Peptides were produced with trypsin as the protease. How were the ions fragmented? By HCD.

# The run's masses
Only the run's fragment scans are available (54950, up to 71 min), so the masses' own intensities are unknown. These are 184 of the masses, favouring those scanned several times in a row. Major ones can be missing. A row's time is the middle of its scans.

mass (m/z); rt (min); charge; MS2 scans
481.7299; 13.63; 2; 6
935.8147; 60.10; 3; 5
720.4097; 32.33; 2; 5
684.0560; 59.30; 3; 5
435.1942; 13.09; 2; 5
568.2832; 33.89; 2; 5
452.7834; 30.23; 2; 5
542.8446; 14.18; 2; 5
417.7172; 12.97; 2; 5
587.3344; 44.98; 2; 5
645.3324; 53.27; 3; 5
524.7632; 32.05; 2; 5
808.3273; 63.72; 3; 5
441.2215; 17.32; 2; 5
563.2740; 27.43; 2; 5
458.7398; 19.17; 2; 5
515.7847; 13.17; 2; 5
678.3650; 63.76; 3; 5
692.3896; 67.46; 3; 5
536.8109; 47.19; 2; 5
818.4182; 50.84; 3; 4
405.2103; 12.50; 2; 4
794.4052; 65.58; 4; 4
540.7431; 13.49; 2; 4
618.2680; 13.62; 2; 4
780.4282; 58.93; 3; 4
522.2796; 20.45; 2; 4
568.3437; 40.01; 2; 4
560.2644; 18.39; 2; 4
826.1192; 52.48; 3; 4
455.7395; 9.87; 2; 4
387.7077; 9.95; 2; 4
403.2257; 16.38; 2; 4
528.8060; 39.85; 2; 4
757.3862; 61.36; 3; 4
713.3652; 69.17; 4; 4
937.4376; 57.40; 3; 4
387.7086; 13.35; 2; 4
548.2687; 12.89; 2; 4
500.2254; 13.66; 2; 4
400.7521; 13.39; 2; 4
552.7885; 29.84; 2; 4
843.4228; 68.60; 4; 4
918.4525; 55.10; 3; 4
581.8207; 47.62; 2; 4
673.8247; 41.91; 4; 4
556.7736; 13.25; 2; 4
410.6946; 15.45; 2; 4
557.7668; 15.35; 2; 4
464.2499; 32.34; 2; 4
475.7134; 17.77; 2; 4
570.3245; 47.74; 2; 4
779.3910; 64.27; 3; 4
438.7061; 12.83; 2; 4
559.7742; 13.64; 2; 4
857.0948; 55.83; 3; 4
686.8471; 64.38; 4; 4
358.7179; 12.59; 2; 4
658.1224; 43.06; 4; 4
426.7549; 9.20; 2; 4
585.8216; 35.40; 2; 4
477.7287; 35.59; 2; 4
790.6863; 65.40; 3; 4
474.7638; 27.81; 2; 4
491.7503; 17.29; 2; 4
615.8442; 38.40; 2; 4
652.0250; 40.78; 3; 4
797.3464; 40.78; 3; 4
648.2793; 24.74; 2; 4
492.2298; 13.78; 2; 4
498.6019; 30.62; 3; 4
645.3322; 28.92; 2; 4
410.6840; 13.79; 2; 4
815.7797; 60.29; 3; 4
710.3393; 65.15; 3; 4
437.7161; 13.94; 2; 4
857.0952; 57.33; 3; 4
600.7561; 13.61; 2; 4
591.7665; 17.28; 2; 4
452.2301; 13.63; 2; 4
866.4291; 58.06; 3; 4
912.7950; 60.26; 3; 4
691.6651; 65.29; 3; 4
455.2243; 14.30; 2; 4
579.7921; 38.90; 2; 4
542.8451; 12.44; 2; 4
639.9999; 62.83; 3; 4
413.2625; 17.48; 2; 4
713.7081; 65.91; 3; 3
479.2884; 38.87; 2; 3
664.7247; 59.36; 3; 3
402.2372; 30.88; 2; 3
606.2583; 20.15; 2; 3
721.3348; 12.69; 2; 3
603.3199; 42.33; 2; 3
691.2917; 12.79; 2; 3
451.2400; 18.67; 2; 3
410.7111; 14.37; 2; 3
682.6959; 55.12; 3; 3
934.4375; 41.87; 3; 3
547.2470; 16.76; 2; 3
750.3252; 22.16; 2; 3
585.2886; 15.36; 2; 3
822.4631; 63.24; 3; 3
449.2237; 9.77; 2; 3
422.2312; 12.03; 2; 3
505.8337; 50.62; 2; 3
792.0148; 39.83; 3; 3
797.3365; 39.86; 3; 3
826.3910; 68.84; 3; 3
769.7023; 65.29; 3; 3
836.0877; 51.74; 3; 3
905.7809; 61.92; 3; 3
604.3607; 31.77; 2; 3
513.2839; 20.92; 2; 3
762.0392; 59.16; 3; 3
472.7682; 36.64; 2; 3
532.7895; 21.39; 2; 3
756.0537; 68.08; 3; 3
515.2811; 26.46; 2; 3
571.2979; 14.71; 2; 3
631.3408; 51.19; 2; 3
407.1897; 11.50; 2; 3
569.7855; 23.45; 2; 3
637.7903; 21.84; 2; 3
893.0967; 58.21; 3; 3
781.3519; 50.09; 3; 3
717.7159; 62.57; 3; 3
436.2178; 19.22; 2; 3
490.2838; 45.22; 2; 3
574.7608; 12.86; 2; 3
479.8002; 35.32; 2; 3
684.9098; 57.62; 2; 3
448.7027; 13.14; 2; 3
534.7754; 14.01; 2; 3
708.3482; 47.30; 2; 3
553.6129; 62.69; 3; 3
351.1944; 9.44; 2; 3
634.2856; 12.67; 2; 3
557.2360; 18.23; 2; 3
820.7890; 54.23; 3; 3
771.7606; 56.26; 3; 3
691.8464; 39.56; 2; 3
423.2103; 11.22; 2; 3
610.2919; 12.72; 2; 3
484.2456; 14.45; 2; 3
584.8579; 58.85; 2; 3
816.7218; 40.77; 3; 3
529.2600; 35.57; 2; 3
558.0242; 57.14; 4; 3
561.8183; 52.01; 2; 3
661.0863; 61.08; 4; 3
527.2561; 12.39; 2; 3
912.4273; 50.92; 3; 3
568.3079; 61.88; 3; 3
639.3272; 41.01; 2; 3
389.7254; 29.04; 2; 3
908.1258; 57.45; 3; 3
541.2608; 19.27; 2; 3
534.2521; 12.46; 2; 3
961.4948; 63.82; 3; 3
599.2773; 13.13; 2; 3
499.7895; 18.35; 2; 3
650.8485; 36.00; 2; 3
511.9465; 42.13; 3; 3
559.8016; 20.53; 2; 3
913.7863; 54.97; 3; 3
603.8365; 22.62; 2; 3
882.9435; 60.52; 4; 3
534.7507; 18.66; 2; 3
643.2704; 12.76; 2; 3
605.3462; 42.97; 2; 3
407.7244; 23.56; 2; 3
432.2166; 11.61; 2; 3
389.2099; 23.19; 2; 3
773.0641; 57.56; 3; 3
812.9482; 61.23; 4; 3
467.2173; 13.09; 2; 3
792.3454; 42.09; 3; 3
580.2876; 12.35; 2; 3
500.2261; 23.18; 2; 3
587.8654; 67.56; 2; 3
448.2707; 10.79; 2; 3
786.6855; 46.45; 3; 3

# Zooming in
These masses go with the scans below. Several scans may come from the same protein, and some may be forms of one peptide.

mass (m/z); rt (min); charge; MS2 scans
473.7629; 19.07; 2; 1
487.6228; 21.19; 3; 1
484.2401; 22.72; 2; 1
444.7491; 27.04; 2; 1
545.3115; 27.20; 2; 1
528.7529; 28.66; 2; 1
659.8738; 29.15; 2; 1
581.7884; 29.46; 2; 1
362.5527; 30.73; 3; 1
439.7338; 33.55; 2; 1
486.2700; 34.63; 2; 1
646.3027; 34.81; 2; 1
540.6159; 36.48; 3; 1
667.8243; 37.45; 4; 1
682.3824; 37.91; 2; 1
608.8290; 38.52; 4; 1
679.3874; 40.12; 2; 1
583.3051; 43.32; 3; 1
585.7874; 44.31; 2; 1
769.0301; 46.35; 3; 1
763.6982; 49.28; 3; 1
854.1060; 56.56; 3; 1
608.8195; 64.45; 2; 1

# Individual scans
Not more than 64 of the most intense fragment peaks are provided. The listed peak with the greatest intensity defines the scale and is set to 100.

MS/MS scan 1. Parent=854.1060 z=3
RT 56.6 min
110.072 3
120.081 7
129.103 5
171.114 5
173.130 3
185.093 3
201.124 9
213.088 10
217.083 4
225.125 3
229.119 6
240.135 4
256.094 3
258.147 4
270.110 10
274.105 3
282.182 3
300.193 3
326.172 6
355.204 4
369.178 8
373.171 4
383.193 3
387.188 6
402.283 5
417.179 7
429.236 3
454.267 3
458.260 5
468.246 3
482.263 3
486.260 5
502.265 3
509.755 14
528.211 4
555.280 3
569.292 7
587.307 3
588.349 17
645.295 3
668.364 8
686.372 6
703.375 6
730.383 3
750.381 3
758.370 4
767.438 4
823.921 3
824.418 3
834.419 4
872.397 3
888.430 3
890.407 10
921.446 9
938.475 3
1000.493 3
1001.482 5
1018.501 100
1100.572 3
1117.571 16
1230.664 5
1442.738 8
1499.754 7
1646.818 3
Assignment: LGSEVTVVEFGPDIVPSMDGEVRK [90%]
What each peak is: 1018.50 y(9); 588.35 y(5); 1117.57 y(10); 509.76 y(9)^2; 270.11 internal GPD; 213.09 internal PD; 921.45 y(8); 201.12 internal VT; 668.36 b(7)-H2O; 1442.74 y(13); 369.18 b(4)-H2O; 1499.75 y(14); 417.18 internal FGPD; 569.29 b(6)-H2O; 120.08 imm F; 686.37 b(7); 326.17 internal PDI; 387.19 b(4); 229.12 internal EV; 703.38 y(6); 1230.66 y(11); 458.26 a(5); 129.10 y(1)-H2O; 1001.48 y(9)-NH3; 402.28 y(3); 486.26 b(5); 171.11 b(2); 258.15 b(3); 834.42 y(7); 373.17 internal GSEV; 767.44 b(8)-H2O; 217.08 internal SE; 240.14 b(3)-H2O; 824.42 y(15)^2 isotope; 429.24 internal EVTV; 256.09 internal GSE-H2O; 587.31 b(6); 185.09 internal PS; 1000.49 y(9)-H2O; 383.19 internal GPDI; 1646.82 y(15); 300.19 internal VTV; 173.13 internal VT-CO; 750.38 y(14)^2; 274.11 internal GSE; 823.92 y(15)^2; 888.43 y(16)^2; 468.25 b(5)-H2O; 282.18 internal VTV-H2O; 1100.57 b(11)-H2O

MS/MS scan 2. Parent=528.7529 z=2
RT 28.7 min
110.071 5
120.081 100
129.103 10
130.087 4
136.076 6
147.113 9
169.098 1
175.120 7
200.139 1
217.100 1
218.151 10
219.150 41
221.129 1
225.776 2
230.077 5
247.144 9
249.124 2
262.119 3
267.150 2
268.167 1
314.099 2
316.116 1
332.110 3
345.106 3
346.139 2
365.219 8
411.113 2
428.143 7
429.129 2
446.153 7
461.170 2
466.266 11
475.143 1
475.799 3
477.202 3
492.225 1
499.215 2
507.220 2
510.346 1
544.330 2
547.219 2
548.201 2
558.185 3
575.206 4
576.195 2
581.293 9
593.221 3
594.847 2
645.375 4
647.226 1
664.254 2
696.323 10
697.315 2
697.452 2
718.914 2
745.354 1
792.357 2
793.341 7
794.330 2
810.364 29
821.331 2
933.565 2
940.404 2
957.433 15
Assignment: VFNDDTFAK [99%]
What each peak is: 120.08 imm F; 219.15 a(2); 810.36 y(7); 957.43 y(8); 466.27 y(4); 696.32 y(6); 218.15 y(2); 129.10 y(1)-H2O; 247.14 b(2); 147.11 y(1); 581.29 y(5); 365.22 y(3); 793.34 y(7)-NH3; 446.15 internal NDDT; 230.08 internal ND; 130.09 y(1)-NH3; 262.12 internal FN; 332.11 internal DDT; 345.11 internal NDD; 792.36 y(7)-H2O; 249.12 internal TF; 314.10 internal DDT-H2O; 940.40 y(8)-NH3; 221.13 internal TF-CO; 200.14 y(2)-H2O

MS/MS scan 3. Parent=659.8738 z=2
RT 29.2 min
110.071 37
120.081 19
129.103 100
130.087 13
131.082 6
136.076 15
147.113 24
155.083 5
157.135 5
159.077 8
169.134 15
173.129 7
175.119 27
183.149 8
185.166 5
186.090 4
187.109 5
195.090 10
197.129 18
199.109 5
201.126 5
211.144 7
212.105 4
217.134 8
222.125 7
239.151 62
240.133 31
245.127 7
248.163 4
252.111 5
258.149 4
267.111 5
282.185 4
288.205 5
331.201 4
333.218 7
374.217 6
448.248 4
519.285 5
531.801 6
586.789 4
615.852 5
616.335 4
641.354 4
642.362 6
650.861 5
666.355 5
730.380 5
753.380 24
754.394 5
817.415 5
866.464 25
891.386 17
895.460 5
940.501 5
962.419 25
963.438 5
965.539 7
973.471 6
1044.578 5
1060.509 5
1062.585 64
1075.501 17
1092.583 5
Assignment: QKPVISFADSVK [99%]
What each peak is: 129.10 y(1)-H2O; 1062.59 y(10); 239.15 b(2)-H2O; 240.13 b(2)-NH3; 866.46 y(8); 147.11 y(1); 753.38 y(7); 120.08 imm F; 130.09 y(1)-NH3; 965.54 y(9); 333.22 y(3); 531.80 y(10)^2; 519.29 y(5); 650.86 parent-H2O^2; 666.36 y(6); 1044.58 y(10)-H2O; 448.25 y(4)

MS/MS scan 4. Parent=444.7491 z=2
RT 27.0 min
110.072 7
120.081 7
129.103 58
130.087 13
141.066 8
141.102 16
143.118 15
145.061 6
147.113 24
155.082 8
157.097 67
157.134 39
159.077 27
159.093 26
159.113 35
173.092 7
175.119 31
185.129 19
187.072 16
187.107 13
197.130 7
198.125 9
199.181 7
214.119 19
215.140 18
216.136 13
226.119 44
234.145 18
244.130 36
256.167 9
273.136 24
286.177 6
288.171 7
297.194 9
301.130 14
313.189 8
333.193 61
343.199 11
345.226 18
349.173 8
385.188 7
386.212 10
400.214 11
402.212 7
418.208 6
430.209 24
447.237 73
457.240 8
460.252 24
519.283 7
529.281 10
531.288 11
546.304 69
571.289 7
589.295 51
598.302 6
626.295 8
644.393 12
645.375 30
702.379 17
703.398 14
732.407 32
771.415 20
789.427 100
Assignment: VGSVVNWK [99%]
What each peak is: 789.43 y(7); 447.24 y(3); 546.30 y(4); 157.10 b(2); 333.19 y(2); 129.10 a(2); 226.12 b(3)-H2O; 244.13 b(3); 159.11 internal SV-CO; 732.41 y(6); 645.38 y(5); 159.09 imm W; 430.21 y(3)-NH3; 147.11 y(1); 273.14 internal NW-CO; 771.42 y(7)-H2O; 214.12 internal VN; 301.13 internal NW; 187.11 internal SV; 130.09 y(1)-NH3; 216.14 a(3); 343.20 b(4); 529.28 y(4)-NH3; 386.21 y(7)-H2O^2; 313.19 internal VVN; 286.18 internal SVV; 145.06 internal GS

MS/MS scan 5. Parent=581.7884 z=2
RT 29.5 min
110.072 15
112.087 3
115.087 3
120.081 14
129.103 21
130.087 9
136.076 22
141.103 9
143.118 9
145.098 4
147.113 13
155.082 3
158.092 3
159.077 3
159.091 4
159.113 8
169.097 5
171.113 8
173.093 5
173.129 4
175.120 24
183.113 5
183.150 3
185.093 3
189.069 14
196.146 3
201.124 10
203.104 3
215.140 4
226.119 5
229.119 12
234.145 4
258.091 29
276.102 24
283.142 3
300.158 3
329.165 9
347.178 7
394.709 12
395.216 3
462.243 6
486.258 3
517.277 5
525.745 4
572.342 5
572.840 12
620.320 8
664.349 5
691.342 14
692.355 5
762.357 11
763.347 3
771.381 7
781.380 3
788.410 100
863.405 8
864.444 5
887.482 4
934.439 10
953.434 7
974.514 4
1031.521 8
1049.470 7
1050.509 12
Assignment: MGSVPANSIMR [99%]
What each peak is: 788.41 y(7); 258.09 b(3)-H2O; 276.10 b(3); 175.12 y(1); 189.07 b(2); 394.71 y(7)^2; 201.12 internal SI; 141.10 internal PA-CO; 620.32 y(5); 771.38 y(7)-NH3; 169.10 internal PA; 183.11 internal SI-H2O; 974.51 y(9); 887.48 y(8); 173.13 internal SI-CO; 158.09 y(1)-NH3; 112.09 imm R-NH3; 283.14 internal PAN

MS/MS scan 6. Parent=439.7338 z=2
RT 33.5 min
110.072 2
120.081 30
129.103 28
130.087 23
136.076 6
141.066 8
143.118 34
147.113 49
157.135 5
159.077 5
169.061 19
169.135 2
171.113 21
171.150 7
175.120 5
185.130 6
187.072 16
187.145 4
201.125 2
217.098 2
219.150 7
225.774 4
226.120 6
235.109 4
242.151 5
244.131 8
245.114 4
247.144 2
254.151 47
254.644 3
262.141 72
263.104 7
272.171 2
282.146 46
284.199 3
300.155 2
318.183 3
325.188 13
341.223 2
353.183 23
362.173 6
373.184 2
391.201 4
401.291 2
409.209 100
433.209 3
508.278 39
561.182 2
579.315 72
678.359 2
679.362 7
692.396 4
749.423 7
Assignment: EGIAVFDK [99%]
What each peak is: 409.21 y(3); 579.32 y(5); 262.14 y(2); 147.11 y(1); 282.15 b(3)-H2O; 508.28 y(4); 143.12 internal GI-CO; 120.08 imm F; 129.10 y(1)-H2O; 130.09 y(1)-NH3; 353.18 b(4)-H2O; 171.11 internal GI; 169.06 b(2)-H2O; 187.07 b(2); 244.13 y(2)-H2O; 749.42 y(7); 219.15 internal VF-CO; 263.10 internal FD; 362.17 internal VFD; 185.13 internal IA; 242.15 internal GIA; 157.14 internal IA-CO; 159.08 a(2); 692.40 y(6); 245.11 y(2)-NH3; 235.11 internal FD-CO; 391.20 y(3)-H2O; 318.18 internal AVF; 433.21 internal AVFD; 284.20 internal IAV; 254.64 y(4)^2; 300.16 b(3); 247.14 internal VF

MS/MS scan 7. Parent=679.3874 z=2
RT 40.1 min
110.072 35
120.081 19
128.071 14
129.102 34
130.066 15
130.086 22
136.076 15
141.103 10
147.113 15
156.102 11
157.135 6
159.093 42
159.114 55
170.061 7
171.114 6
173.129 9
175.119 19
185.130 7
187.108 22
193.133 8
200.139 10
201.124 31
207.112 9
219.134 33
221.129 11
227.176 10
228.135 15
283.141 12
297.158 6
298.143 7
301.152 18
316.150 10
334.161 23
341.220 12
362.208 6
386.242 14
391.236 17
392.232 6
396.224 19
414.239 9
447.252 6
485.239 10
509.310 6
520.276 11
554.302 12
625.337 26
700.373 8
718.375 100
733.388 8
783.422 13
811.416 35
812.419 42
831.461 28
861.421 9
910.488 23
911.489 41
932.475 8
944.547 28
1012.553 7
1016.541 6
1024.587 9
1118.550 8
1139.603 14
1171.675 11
Assignment: SVGGILLPTSAQSK [99%]
What each peak is: 718.38 y(7); 159.11 a(2); 129.10 y(1)-H2O; 831.46 y(8); 944.55 y(9); 130.09 y(1)-NH3; 187.11 b(2); 396.22 b(5)-H2O; 301.15 b(4); 147.11 y(1); 228.14 internal GGI; 386.24 a(5); 341.22 internal GGIL; 283.14 b(4)-H2O; 1171.68 y(12); 520.28 y(5); 485.24 internal PTSAQ; 414.24 b(5); 700.37 y(7)-H2O; 509.31 b(6)-H2O; 362.21 y(3)

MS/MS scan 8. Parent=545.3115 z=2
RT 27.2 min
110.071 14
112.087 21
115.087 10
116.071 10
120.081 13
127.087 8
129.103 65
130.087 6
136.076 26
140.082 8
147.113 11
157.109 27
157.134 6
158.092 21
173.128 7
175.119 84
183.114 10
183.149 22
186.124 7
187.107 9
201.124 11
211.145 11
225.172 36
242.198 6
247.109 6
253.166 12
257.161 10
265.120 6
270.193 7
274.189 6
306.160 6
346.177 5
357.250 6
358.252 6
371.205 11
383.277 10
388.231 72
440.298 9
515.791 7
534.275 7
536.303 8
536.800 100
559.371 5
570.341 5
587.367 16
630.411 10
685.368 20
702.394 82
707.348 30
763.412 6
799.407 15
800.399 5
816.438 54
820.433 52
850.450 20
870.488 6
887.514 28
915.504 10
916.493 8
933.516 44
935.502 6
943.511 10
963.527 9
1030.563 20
Assignment: RIIGFDNVR [99%]
What each peak is: 536.80 parent-NH3^2; 175.12 y(1); 702.39 b(6); 388.23 y(3); 816.44 b(7); 820.43 y(7); 933.52 y(8); 707.35 y(6); 887.51 a(8); 157.11 y(1)-H2O; 158.09 y(1)-NH3; 112.09 imm R-NH3; 685.37 b(6)-NH3; 587.37 b(5); 799.41 b(7)-NH3; 120.08 imm F; 253.17 b(2)-NH3; 371.21 y(3)-NH3; 915.50 b(8); 383.28 b(3); 257.16 y(2)-NH3; 440.30 b(4); 916.49 y(8)-NH3; 536.30 parent-H2O^2; 270.19 b(2); 242.20 a(2); 274.19 y(2); 570.34 b(5)-NH3; 559.37 a(5)

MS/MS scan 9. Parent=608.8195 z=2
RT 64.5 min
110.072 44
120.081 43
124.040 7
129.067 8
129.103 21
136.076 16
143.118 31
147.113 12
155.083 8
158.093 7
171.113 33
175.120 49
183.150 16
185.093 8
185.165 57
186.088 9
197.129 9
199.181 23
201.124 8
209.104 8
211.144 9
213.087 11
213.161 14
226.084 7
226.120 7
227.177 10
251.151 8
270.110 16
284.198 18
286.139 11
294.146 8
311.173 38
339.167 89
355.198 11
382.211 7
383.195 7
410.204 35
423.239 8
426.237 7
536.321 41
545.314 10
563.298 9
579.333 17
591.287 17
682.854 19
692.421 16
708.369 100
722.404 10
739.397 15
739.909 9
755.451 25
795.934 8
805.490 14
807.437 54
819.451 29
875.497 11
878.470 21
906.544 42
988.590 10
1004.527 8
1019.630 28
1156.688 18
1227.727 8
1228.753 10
Assignment: [-17.0265]-QNLAVGDIFTR [99%]
What each peak is: 708.37 y(6); 339.17 b(3); 807.44 y(7); 175.12 y(1); 120.08 imm F; 536.32 y(4); 311.17 a(3); 410.20 b(4); 878.47 y(8); 284.20 internal LAV; 286.14 internal GDI; 423.24 y(3); 158.09 y(1)-NH3; 382.21 a(4); 226.08 b(2)
Likely interfering peptide: VLPDGLAHLTLLQYLR, charge 3, m/z 608.03; its peaks: 213.16 b(2); 805.49 y(6); 906.54 y(7); 1019.63 y(8); 1156.69 y(9); 1227.73 y(10)

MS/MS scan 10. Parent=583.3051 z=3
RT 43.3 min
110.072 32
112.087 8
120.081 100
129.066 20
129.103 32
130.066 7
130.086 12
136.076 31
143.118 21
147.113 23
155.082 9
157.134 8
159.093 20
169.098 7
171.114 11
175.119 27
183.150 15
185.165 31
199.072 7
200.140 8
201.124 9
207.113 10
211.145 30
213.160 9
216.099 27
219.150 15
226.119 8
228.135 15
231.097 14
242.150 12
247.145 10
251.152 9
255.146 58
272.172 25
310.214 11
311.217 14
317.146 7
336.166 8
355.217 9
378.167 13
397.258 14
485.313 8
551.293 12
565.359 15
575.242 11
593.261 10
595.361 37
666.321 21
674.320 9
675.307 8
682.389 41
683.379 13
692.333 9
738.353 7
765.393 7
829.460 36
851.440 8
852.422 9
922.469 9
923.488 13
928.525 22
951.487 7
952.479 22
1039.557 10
Assignment: TNTEFVQVFSPTHLK [99%]
What each peak is: 120.08 imm F; 682.39 y(6); 595.36 y(5); 829.46 y(7); 110.07 imm H; 129.10 y(1)-H2O; 216.10 b(2); 147.11 y(1); 928.53 y(8); 397.26 y(3); 378.17 internal TEF; 130.09 y(1)-NH3; 575.24 b(5)-H2O; 1039.56 y(9)-NH3; 593.26 b(5); 692.33 b(6); 674.32 b(6)-H2O; 336.17 internal PTH; 675.31 b(6)-NH3; 199.07 b(2)-NH3; 317.15 b(3)

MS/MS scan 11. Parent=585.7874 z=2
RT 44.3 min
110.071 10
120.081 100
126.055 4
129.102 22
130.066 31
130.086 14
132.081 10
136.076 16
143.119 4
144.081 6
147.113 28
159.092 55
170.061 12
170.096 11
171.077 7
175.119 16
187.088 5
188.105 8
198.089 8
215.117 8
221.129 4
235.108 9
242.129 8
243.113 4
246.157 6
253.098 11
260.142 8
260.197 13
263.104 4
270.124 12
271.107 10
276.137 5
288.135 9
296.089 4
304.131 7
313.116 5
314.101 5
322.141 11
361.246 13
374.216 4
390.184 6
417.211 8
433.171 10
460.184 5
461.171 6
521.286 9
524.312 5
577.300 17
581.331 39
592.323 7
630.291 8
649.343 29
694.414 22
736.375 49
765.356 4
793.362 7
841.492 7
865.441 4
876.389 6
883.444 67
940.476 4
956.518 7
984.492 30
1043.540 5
Assignment: WTFSGAFQAR [99%]
What each peak is: 120.08 imm F; 883.44 y(8); 159.09 imm W; 736.38 y(7); 984.49 y(9); 649.34 y(6); 175.12 y(1); 270.12 b(2)-H2O; 521.29 y(4); 288.14 b(2); 235.11 internal FS; 260.14 a(2); 592.32 y(5); 246.16 y(2); 276.14 internal FQ; 374.22 y(3); 865.44 y(8)-H2O
Likely interfering peptide: QSDFLGYTLK, charge 2, m/z 586.30; its peaks: 147.11 y(1); 260.20 y(2); 361.25 y(3); 524.31 y(4); 581.33 y(5); 694.41 y(6); 956.52 y(8); 1043.54 y(9)

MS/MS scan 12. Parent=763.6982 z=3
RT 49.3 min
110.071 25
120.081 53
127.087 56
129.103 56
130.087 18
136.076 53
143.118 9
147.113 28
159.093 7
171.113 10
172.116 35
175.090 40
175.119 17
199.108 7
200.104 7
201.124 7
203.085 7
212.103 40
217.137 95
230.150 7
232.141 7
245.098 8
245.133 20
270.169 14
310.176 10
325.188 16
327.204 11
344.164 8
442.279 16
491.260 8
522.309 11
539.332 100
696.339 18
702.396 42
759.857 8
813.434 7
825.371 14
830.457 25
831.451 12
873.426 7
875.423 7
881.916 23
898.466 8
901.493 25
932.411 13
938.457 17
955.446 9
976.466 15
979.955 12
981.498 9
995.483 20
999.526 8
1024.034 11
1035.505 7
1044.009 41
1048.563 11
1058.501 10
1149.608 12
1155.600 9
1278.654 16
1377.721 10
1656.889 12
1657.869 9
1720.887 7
Assignment: AMPNILMFRPADGNETAGAYK and a sodium ion in place of a proton (+21.982 Da), position not fixed by the fragments [40%]
What each peak is: 129.10 y(1)-H2O; 136.08 imm Y; 120.08 imm F; 1044.01 y(19)^2; 175.09 a(2); 147.11 y(1); 881.92 y(16)^2; 995.48 y(18)^2; 696.34 y(19)^3; 130.09 y(1)-NH3; 938.46 y(17)^2; 325.19 internal PNI; 825.37 y(15)^2; 932.41 y(9); 310.18 y(2); 759.86 y(14)^2; 1035.51 y(19)-NH3^2; 203.09 b(2); 200.10 internal AGA

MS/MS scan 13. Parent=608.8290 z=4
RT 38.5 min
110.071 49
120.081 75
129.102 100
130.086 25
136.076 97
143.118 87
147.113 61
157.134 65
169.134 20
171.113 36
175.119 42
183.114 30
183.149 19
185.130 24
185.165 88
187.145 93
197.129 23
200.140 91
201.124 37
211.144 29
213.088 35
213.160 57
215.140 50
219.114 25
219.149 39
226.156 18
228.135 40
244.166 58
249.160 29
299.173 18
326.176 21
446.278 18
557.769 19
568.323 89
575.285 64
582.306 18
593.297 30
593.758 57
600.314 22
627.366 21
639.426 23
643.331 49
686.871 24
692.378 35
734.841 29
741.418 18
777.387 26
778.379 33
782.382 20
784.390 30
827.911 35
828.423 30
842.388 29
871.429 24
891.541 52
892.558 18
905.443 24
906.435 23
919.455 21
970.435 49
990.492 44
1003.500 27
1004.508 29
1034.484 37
Assignment: VLVYIEQQSPDIAQGVHGHLTK [60%]
What each peak is: 129.10 y(1)-H2O; 136.08 imm Y; 185.17 a(2); 147.11 y(1); 213.16 b(2); 110.07 imm H; 692.38 y(6); 130.09 y(1)-NH3; 686.87 y(13)^2

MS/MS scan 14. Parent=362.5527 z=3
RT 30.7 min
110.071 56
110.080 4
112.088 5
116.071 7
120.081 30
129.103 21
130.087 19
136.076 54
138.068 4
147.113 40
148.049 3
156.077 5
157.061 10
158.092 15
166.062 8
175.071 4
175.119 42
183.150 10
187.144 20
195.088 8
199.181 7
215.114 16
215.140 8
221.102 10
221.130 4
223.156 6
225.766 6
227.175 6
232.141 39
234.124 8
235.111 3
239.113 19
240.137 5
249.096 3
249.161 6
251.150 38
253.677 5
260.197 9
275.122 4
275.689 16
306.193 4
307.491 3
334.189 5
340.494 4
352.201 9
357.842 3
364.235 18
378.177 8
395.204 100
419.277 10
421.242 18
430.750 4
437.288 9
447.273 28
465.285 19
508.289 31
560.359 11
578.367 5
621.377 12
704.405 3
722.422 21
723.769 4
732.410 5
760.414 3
Assignment: LLHTILYGR [99%]
What each peak is: 395.20 y(3); 110.07 imm H; 136.08 imm Y; 175.12 y(1); 232.14 y(2); 251.15 internal LH; 508.29 y(4); 447.27 b(4)-H2O; 722.42 y(6); 187.14 internal TI-CO; 465.29 b(4); 239.11 internal HT; 421.24 y(7)-H2O^2; 364.24 b(3); 215.11 y(2)-NH3; 158.09 y(1)-NH3; 621.38 y(5); 560.36 b(5)-H2O; 221.10 internal HT-H2O; 352.20 internal LHT; 437.29 a(4); 378.18 y(3)-NH3; 215.14 internal TI; 199.18 a(2); 223.16 internal LH-CO; 227.18 b(2); 334.19 internal LHT-H2O; 578.37 b(5); 112.09 imm R-NH3; 704.41 y(6)-H2O

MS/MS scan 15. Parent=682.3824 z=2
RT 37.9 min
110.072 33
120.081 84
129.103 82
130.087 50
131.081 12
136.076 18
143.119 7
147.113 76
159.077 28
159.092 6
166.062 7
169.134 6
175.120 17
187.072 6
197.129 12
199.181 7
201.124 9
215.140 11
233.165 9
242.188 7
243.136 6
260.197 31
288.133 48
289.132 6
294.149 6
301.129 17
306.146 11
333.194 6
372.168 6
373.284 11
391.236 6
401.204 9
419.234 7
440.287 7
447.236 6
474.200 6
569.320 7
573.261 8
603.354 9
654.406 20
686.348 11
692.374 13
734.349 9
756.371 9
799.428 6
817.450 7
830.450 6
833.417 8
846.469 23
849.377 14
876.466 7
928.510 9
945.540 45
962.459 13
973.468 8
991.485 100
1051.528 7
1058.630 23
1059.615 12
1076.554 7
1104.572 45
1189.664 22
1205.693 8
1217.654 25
Assignment: GTFIVSRDDILK [99%]
What each peak is: 991.49 b(9); 120.08 imm F; 129.10 y(1)-H2O; 147.11 y(1); 130.09 y(1)-NH3; 288.13 b(3)-H2O; 945.54 y(8); 1104.57 b(10); 260.20 y(2); 159.08 b(2); 1217.65 b(11); 1058.63 y(9); 846.47 y(7); 1189.66 a(11); 131.08 a(2); 306.15 b(3); 373.28 y(3); 603.35 y(10)^2; 928.51 y(8)-NH3; 1205.69 y(10); 973.47 b(9)-H2O; 419.23 b(4); 242.19 y(2)-H2O; 876.47 b(8); 391.24 a(4); 474.20 internal SRDD

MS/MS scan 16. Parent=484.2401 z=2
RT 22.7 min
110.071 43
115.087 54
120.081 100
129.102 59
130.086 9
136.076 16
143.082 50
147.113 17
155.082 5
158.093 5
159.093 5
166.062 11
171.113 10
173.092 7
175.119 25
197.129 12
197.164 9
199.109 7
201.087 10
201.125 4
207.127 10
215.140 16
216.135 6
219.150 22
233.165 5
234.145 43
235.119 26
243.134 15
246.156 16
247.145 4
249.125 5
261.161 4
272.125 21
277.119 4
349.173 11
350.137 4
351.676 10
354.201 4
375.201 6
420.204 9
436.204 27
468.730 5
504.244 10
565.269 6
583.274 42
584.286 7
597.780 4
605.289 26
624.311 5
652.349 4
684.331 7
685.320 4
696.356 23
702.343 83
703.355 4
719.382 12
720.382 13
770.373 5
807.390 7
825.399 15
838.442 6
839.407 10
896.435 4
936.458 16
Assignment: AAQ[+0.9840]IFSDSK [99%]
What each peak is: 120.08 imm F; 129.10 y(1)-H2O; 115.09 a(2); 143.08 b(2); 234.15 y(2); 583.27 y(5); 436.20 y(4); 696.36 y(6); 272.13 b(3); 147.11 y(1); 215.14 internal Q[+0.9840]I-CO; 243.13 internal Q[+0.9840]I; 825.40 y(7); 349.17 y(3); 201.09 internal AQ[+0.9840]; 130.09 y(1)-NH3; 807.39 y(7)-H2O; 173.09 internal AQ[+0.9840]-CO; 216.14 y(2)-H2O; 565.27 y(5)-H2O; 233.17 internal IF-CO; 350.14 internal FSD; 896.44 y(8); 261.16 internal IF

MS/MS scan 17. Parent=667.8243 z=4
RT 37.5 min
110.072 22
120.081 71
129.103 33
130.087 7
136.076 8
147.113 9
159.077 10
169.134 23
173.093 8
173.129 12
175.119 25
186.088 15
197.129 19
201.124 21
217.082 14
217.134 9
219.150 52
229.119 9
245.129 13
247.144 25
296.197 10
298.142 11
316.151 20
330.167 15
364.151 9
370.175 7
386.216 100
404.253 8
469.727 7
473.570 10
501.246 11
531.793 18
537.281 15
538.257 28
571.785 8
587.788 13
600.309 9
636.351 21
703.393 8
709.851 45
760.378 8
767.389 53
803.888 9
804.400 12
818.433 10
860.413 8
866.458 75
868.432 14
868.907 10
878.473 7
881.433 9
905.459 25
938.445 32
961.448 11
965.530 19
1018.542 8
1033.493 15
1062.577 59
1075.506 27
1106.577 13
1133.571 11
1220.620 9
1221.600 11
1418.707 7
Assignment: VFTDLATGQESTPFVHGSGHVDPNR [99%]
What each peak is: 386.22 y(3); 120.08 imm F; 219.15 a(2); 709.85 y(13)^2; 938.45 y(9); 538.26 y(10)^2; 1075.51 y(10); 175.12 y(1); 247.14 b(2); 110.07 imm H; 201.12 internal DL-CO; 330.17 internal TDL; 186.09 internal GQ; 217.08 internal TD; 245.13 internal PF; 587.79 y(11)^2; 501.25 y(4); 473.57 y(13)^3; 364.15 internal FTD; 217.13 internal PF-CO; 881.43 y(8); 229.12 internal DL; 803.89 y(15)^2; 600.31 y(5); 173.09 internal AT; 760.38 y(14)^2; 469.73 y(9)^2; 1418.71 y(13)
Likely interfering peptide: ASNPVVMVQAYR, charge 2, m/z 667.85; its peaks: 159.08 b(2); 370.18 b(4); 537.28 y(4); 636.35 y(5); 767.39 y(6); 866.46 y(7); 965.53 y(8); 1062.58 y(9)

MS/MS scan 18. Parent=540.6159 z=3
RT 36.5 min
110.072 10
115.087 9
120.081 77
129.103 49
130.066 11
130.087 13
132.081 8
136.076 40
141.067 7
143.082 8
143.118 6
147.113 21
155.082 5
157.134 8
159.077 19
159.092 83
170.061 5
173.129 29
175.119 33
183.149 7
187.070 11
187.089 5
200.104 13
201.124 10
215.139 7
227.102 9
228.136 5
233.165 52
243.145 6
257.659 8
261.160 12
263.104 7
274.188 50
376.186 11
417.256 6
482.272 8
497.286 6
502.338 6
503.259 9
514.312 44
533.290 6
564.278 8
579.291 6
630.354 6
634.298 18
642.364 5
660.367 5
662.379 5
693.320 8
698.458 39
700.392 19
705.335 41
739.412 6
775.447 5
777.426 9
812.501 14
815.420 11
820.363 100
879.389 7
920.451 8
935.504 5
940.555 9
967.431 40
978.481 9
Assignment: KVDLWYDWPNKR [99%]
What each peak is: 159.09 imm W; 514.31 y(4); 136.08 imm Y; 175.12 y(1); 700.39 y(5); 815.42 y(6); 978.48 y(7); 257.66 y(4)^2; 920.45 b(7); 417.26 y(3); 497.29 y(4)-NH3; 642.36 b(5)

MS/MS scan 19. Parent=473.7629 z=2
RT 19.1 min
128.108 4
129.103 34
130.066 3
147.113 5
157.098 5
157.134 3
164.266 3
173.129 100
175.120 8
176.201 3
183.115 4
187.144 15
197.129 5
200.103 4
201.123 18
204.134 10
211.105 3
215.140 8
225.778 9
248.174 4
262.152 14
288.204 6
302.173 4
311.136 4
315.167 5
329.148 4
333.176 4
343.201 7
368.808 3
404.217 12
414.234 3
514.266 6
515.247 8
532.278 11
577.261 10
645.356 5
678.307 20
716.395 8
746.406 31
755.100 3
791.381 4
Assignment: TVTIQAEGK [80%] or LSTIQAADK [15%]
Different peptides fit this precursor.
What each peak is for the leading candidate: 173.13 a(2); 129.10 y(1)-H2O; 746.41 y(7); 201.12 b(2); 187.14 internal TI-CO; 404.22 y(4); 532.28 y(5); 204.13 y(2); 515.25 y(5)-NH3; 215.14 internal TI; 343.20 internal TIQ; 514.27 y(5)-H2O; 147.11 y(1); 645.36 y(6); 197.13 internal TI-H2O; 315.17 y(3)-H2O; 311.14 internal QAE-H2O; 302.17 b(3); 333.18 y(3); 200.10 internal QA; 183.12 b(2)-H2O; 329.15 internal QAE; 414.23 y(8)-H2O^2

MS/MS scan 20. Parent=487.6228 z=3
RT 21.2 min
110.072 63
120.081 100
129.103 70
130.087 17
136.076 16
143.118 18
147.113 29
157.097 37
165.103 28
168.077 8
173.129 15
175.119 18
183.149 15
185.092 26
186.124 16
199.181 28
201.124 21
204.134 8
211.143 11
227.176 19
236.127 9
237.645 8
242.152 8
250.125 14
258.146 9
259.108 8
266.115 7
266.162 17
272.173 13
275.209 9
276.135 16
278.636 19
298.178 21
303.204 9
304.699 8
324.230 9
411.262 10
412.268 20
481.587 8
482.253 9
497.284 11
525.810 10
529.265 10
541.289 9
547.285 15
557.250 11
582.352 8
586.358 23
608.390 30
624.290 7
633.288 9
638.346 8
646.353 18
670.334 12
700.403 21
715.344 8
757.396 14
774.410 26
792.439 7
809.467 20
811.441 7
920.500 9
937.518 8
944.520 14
Assignment: SPLLLQSNPVHKK [99%]
What each peak is: 129.10 y(1)-H2O; 110.07 imm H; 157.10 a(2); 608.39 y(5); 147.11 y(1); 185.09 b(2); 298.18 b(3); 809.47 y(7); 412.27 y(3); 130.09 y(1)-NH3; 411.26 b(4); 525.81 y(9)^2; 920.50 y(8)-NH3; 324.23 internal PLL; 275.21 y(2); 304.70 y(5)^2; 937.52 y(8); 582.35 y(10)^2; 792.44 y(7)-NH3

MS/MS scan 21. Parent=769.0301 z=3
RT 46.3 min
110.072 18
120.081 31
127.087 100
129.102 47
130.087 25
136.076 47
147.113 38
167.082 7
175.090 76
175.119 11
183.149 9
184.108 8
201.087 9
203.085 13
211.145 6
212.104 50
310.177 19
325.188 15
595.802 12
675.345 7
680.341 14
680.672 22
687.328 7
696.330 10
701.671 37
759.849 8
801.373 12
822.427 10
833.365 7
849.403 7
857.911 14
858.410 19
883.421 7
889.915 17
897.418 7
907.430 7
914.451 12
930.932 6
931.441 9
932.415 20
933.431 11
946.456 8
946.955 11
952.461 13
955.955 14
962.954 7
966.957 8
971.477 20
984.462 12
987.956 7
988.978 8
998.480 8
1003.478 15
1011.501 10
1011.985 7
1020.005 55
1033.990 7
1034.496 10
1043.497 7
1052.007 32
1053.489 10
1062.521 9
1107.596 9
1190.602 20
Assignment: none found

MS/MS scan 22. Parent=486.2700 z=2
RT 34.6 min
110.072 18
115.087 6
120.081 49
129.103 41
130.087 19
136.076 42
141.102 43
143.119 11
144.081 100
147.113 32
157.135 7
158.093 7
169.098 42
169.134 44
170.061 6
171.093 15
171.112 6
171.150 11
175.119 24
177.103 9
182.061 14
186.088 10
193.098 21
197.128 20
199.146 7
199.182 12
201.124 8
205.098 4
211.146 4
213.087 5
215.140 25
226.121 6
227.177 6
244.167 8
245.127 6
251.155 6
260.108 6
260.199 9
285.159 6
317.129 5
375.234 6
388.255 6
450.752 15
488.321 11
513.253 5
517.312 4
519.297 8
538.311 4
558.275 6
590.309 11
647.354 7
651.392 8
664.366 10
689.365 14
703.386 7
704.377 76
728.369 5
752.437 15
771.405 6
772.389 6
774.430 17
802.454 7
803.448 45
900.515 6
Assignment: APVGQMQLK [99%]
What each peak is: 704.38 y(6); 803.45 y(7); 141.10 a(2); 169.10 b(2); 129.10 y(1)-H2O; 147.11 y(1); 130.09 y(1)-NH3; 450.75 y(8)^2; 260.20 y(2); 519.30 y(4); 647.35 y(5); 388.26 y(3); 285.16 internal VGQ; 317.13 internal GQM; 513.25 internal PVGQM

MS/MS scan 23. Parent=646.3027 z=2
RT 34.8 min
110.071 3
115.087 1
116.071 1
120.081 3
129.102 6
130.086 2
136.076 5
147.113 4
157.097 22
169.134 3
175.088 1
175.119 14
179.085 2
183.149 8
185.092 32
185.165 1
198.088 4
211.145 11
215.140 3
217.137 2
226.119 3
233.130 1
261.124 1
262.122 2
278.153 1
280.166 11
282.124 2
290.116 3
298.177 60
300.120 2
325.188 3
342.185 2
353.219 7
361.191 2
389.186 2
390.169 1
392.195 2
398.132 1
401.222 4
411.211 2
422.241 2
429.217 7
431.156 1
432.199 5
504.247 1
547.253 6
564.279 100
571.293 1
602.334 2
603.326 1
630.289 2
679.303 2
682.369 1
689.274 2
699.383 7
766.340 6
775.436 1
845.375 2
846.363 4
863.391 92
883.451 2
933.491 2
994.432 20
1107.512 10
Assignment: SPLMPSDPYER [99%]
What each peak is: 564.28 y(4); 863.39 y(7); 298.18 b(3); 185.09 b(2); 157.10 a(2); 994.43 y(8); 175.12 y(1); 280.17 b(3)-H2O; 211.15 internal PL; 1107.51 y(9); 183.15 internal PL-CO; 429.22 b(4); 766.34 y(6); 547.25 y(4)-NH3; 136.08 imm Y; 432.20 y(7)^2; 401.22 a(4); 846.36 y(7)-NH3; 300.12 internal PSD; 845.38 y(7)-H2O; 689.27 internal PSDPYE; 342.19 internal PLM; 679.30 y(5); 411.21 b(4)-H2O; 261.12 internal PY; 233.13 internal PY-CO; 390.17 internal PYE

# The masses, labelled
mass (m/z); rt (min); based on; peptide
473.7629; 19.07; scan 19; TVTIQAEGK (uncertain)
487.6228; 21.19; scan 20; SPLLLQSNPVHKK
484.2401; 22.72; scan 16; AAQ[+0.9840]IFSDSK
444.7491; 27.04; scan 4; VGSVVNWK
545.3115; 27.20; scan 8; RIIGFDNVR
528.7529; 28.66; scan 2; VFNDDTFAK
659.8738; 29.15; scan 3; QKPVISFADSVK
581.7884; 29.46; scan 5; MGSVPANSIMR
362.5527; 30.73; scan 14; LLHTILYGR
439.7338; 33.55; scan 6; EGIAVFDK
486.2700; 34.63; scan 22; APVGQMQLK
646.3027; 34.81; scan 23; SPLMPSDPYER
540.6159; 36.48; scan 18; KVDLWYDWPNKR
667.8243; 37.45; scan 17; VFTDLATGQESTPFVHGSGHVDPNR
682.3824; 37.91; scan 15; GTFIVSRDDILK
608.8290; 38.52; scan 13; VLVYIEQQSPDIAQGVHGHLTK (uncertain)
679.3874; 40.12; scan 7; SVGGILLPTSAQSK
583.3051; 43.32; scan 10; TNTEFVQVFSPTHLK
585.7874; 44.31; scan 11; WTFSGAFQAR
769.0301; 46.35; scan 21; unknown
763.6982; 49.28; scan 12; AMPNILMFRPADGNETAGAYK and a sodium ion in place of a proton (+21.982 Da), position not fixed by the fragments (only a guess)
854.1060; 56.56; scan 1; LGSEVTVVEFGPDIVPSMDGEVRK
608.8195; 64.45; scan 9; [-17.0265]-QNLAVGDIFTR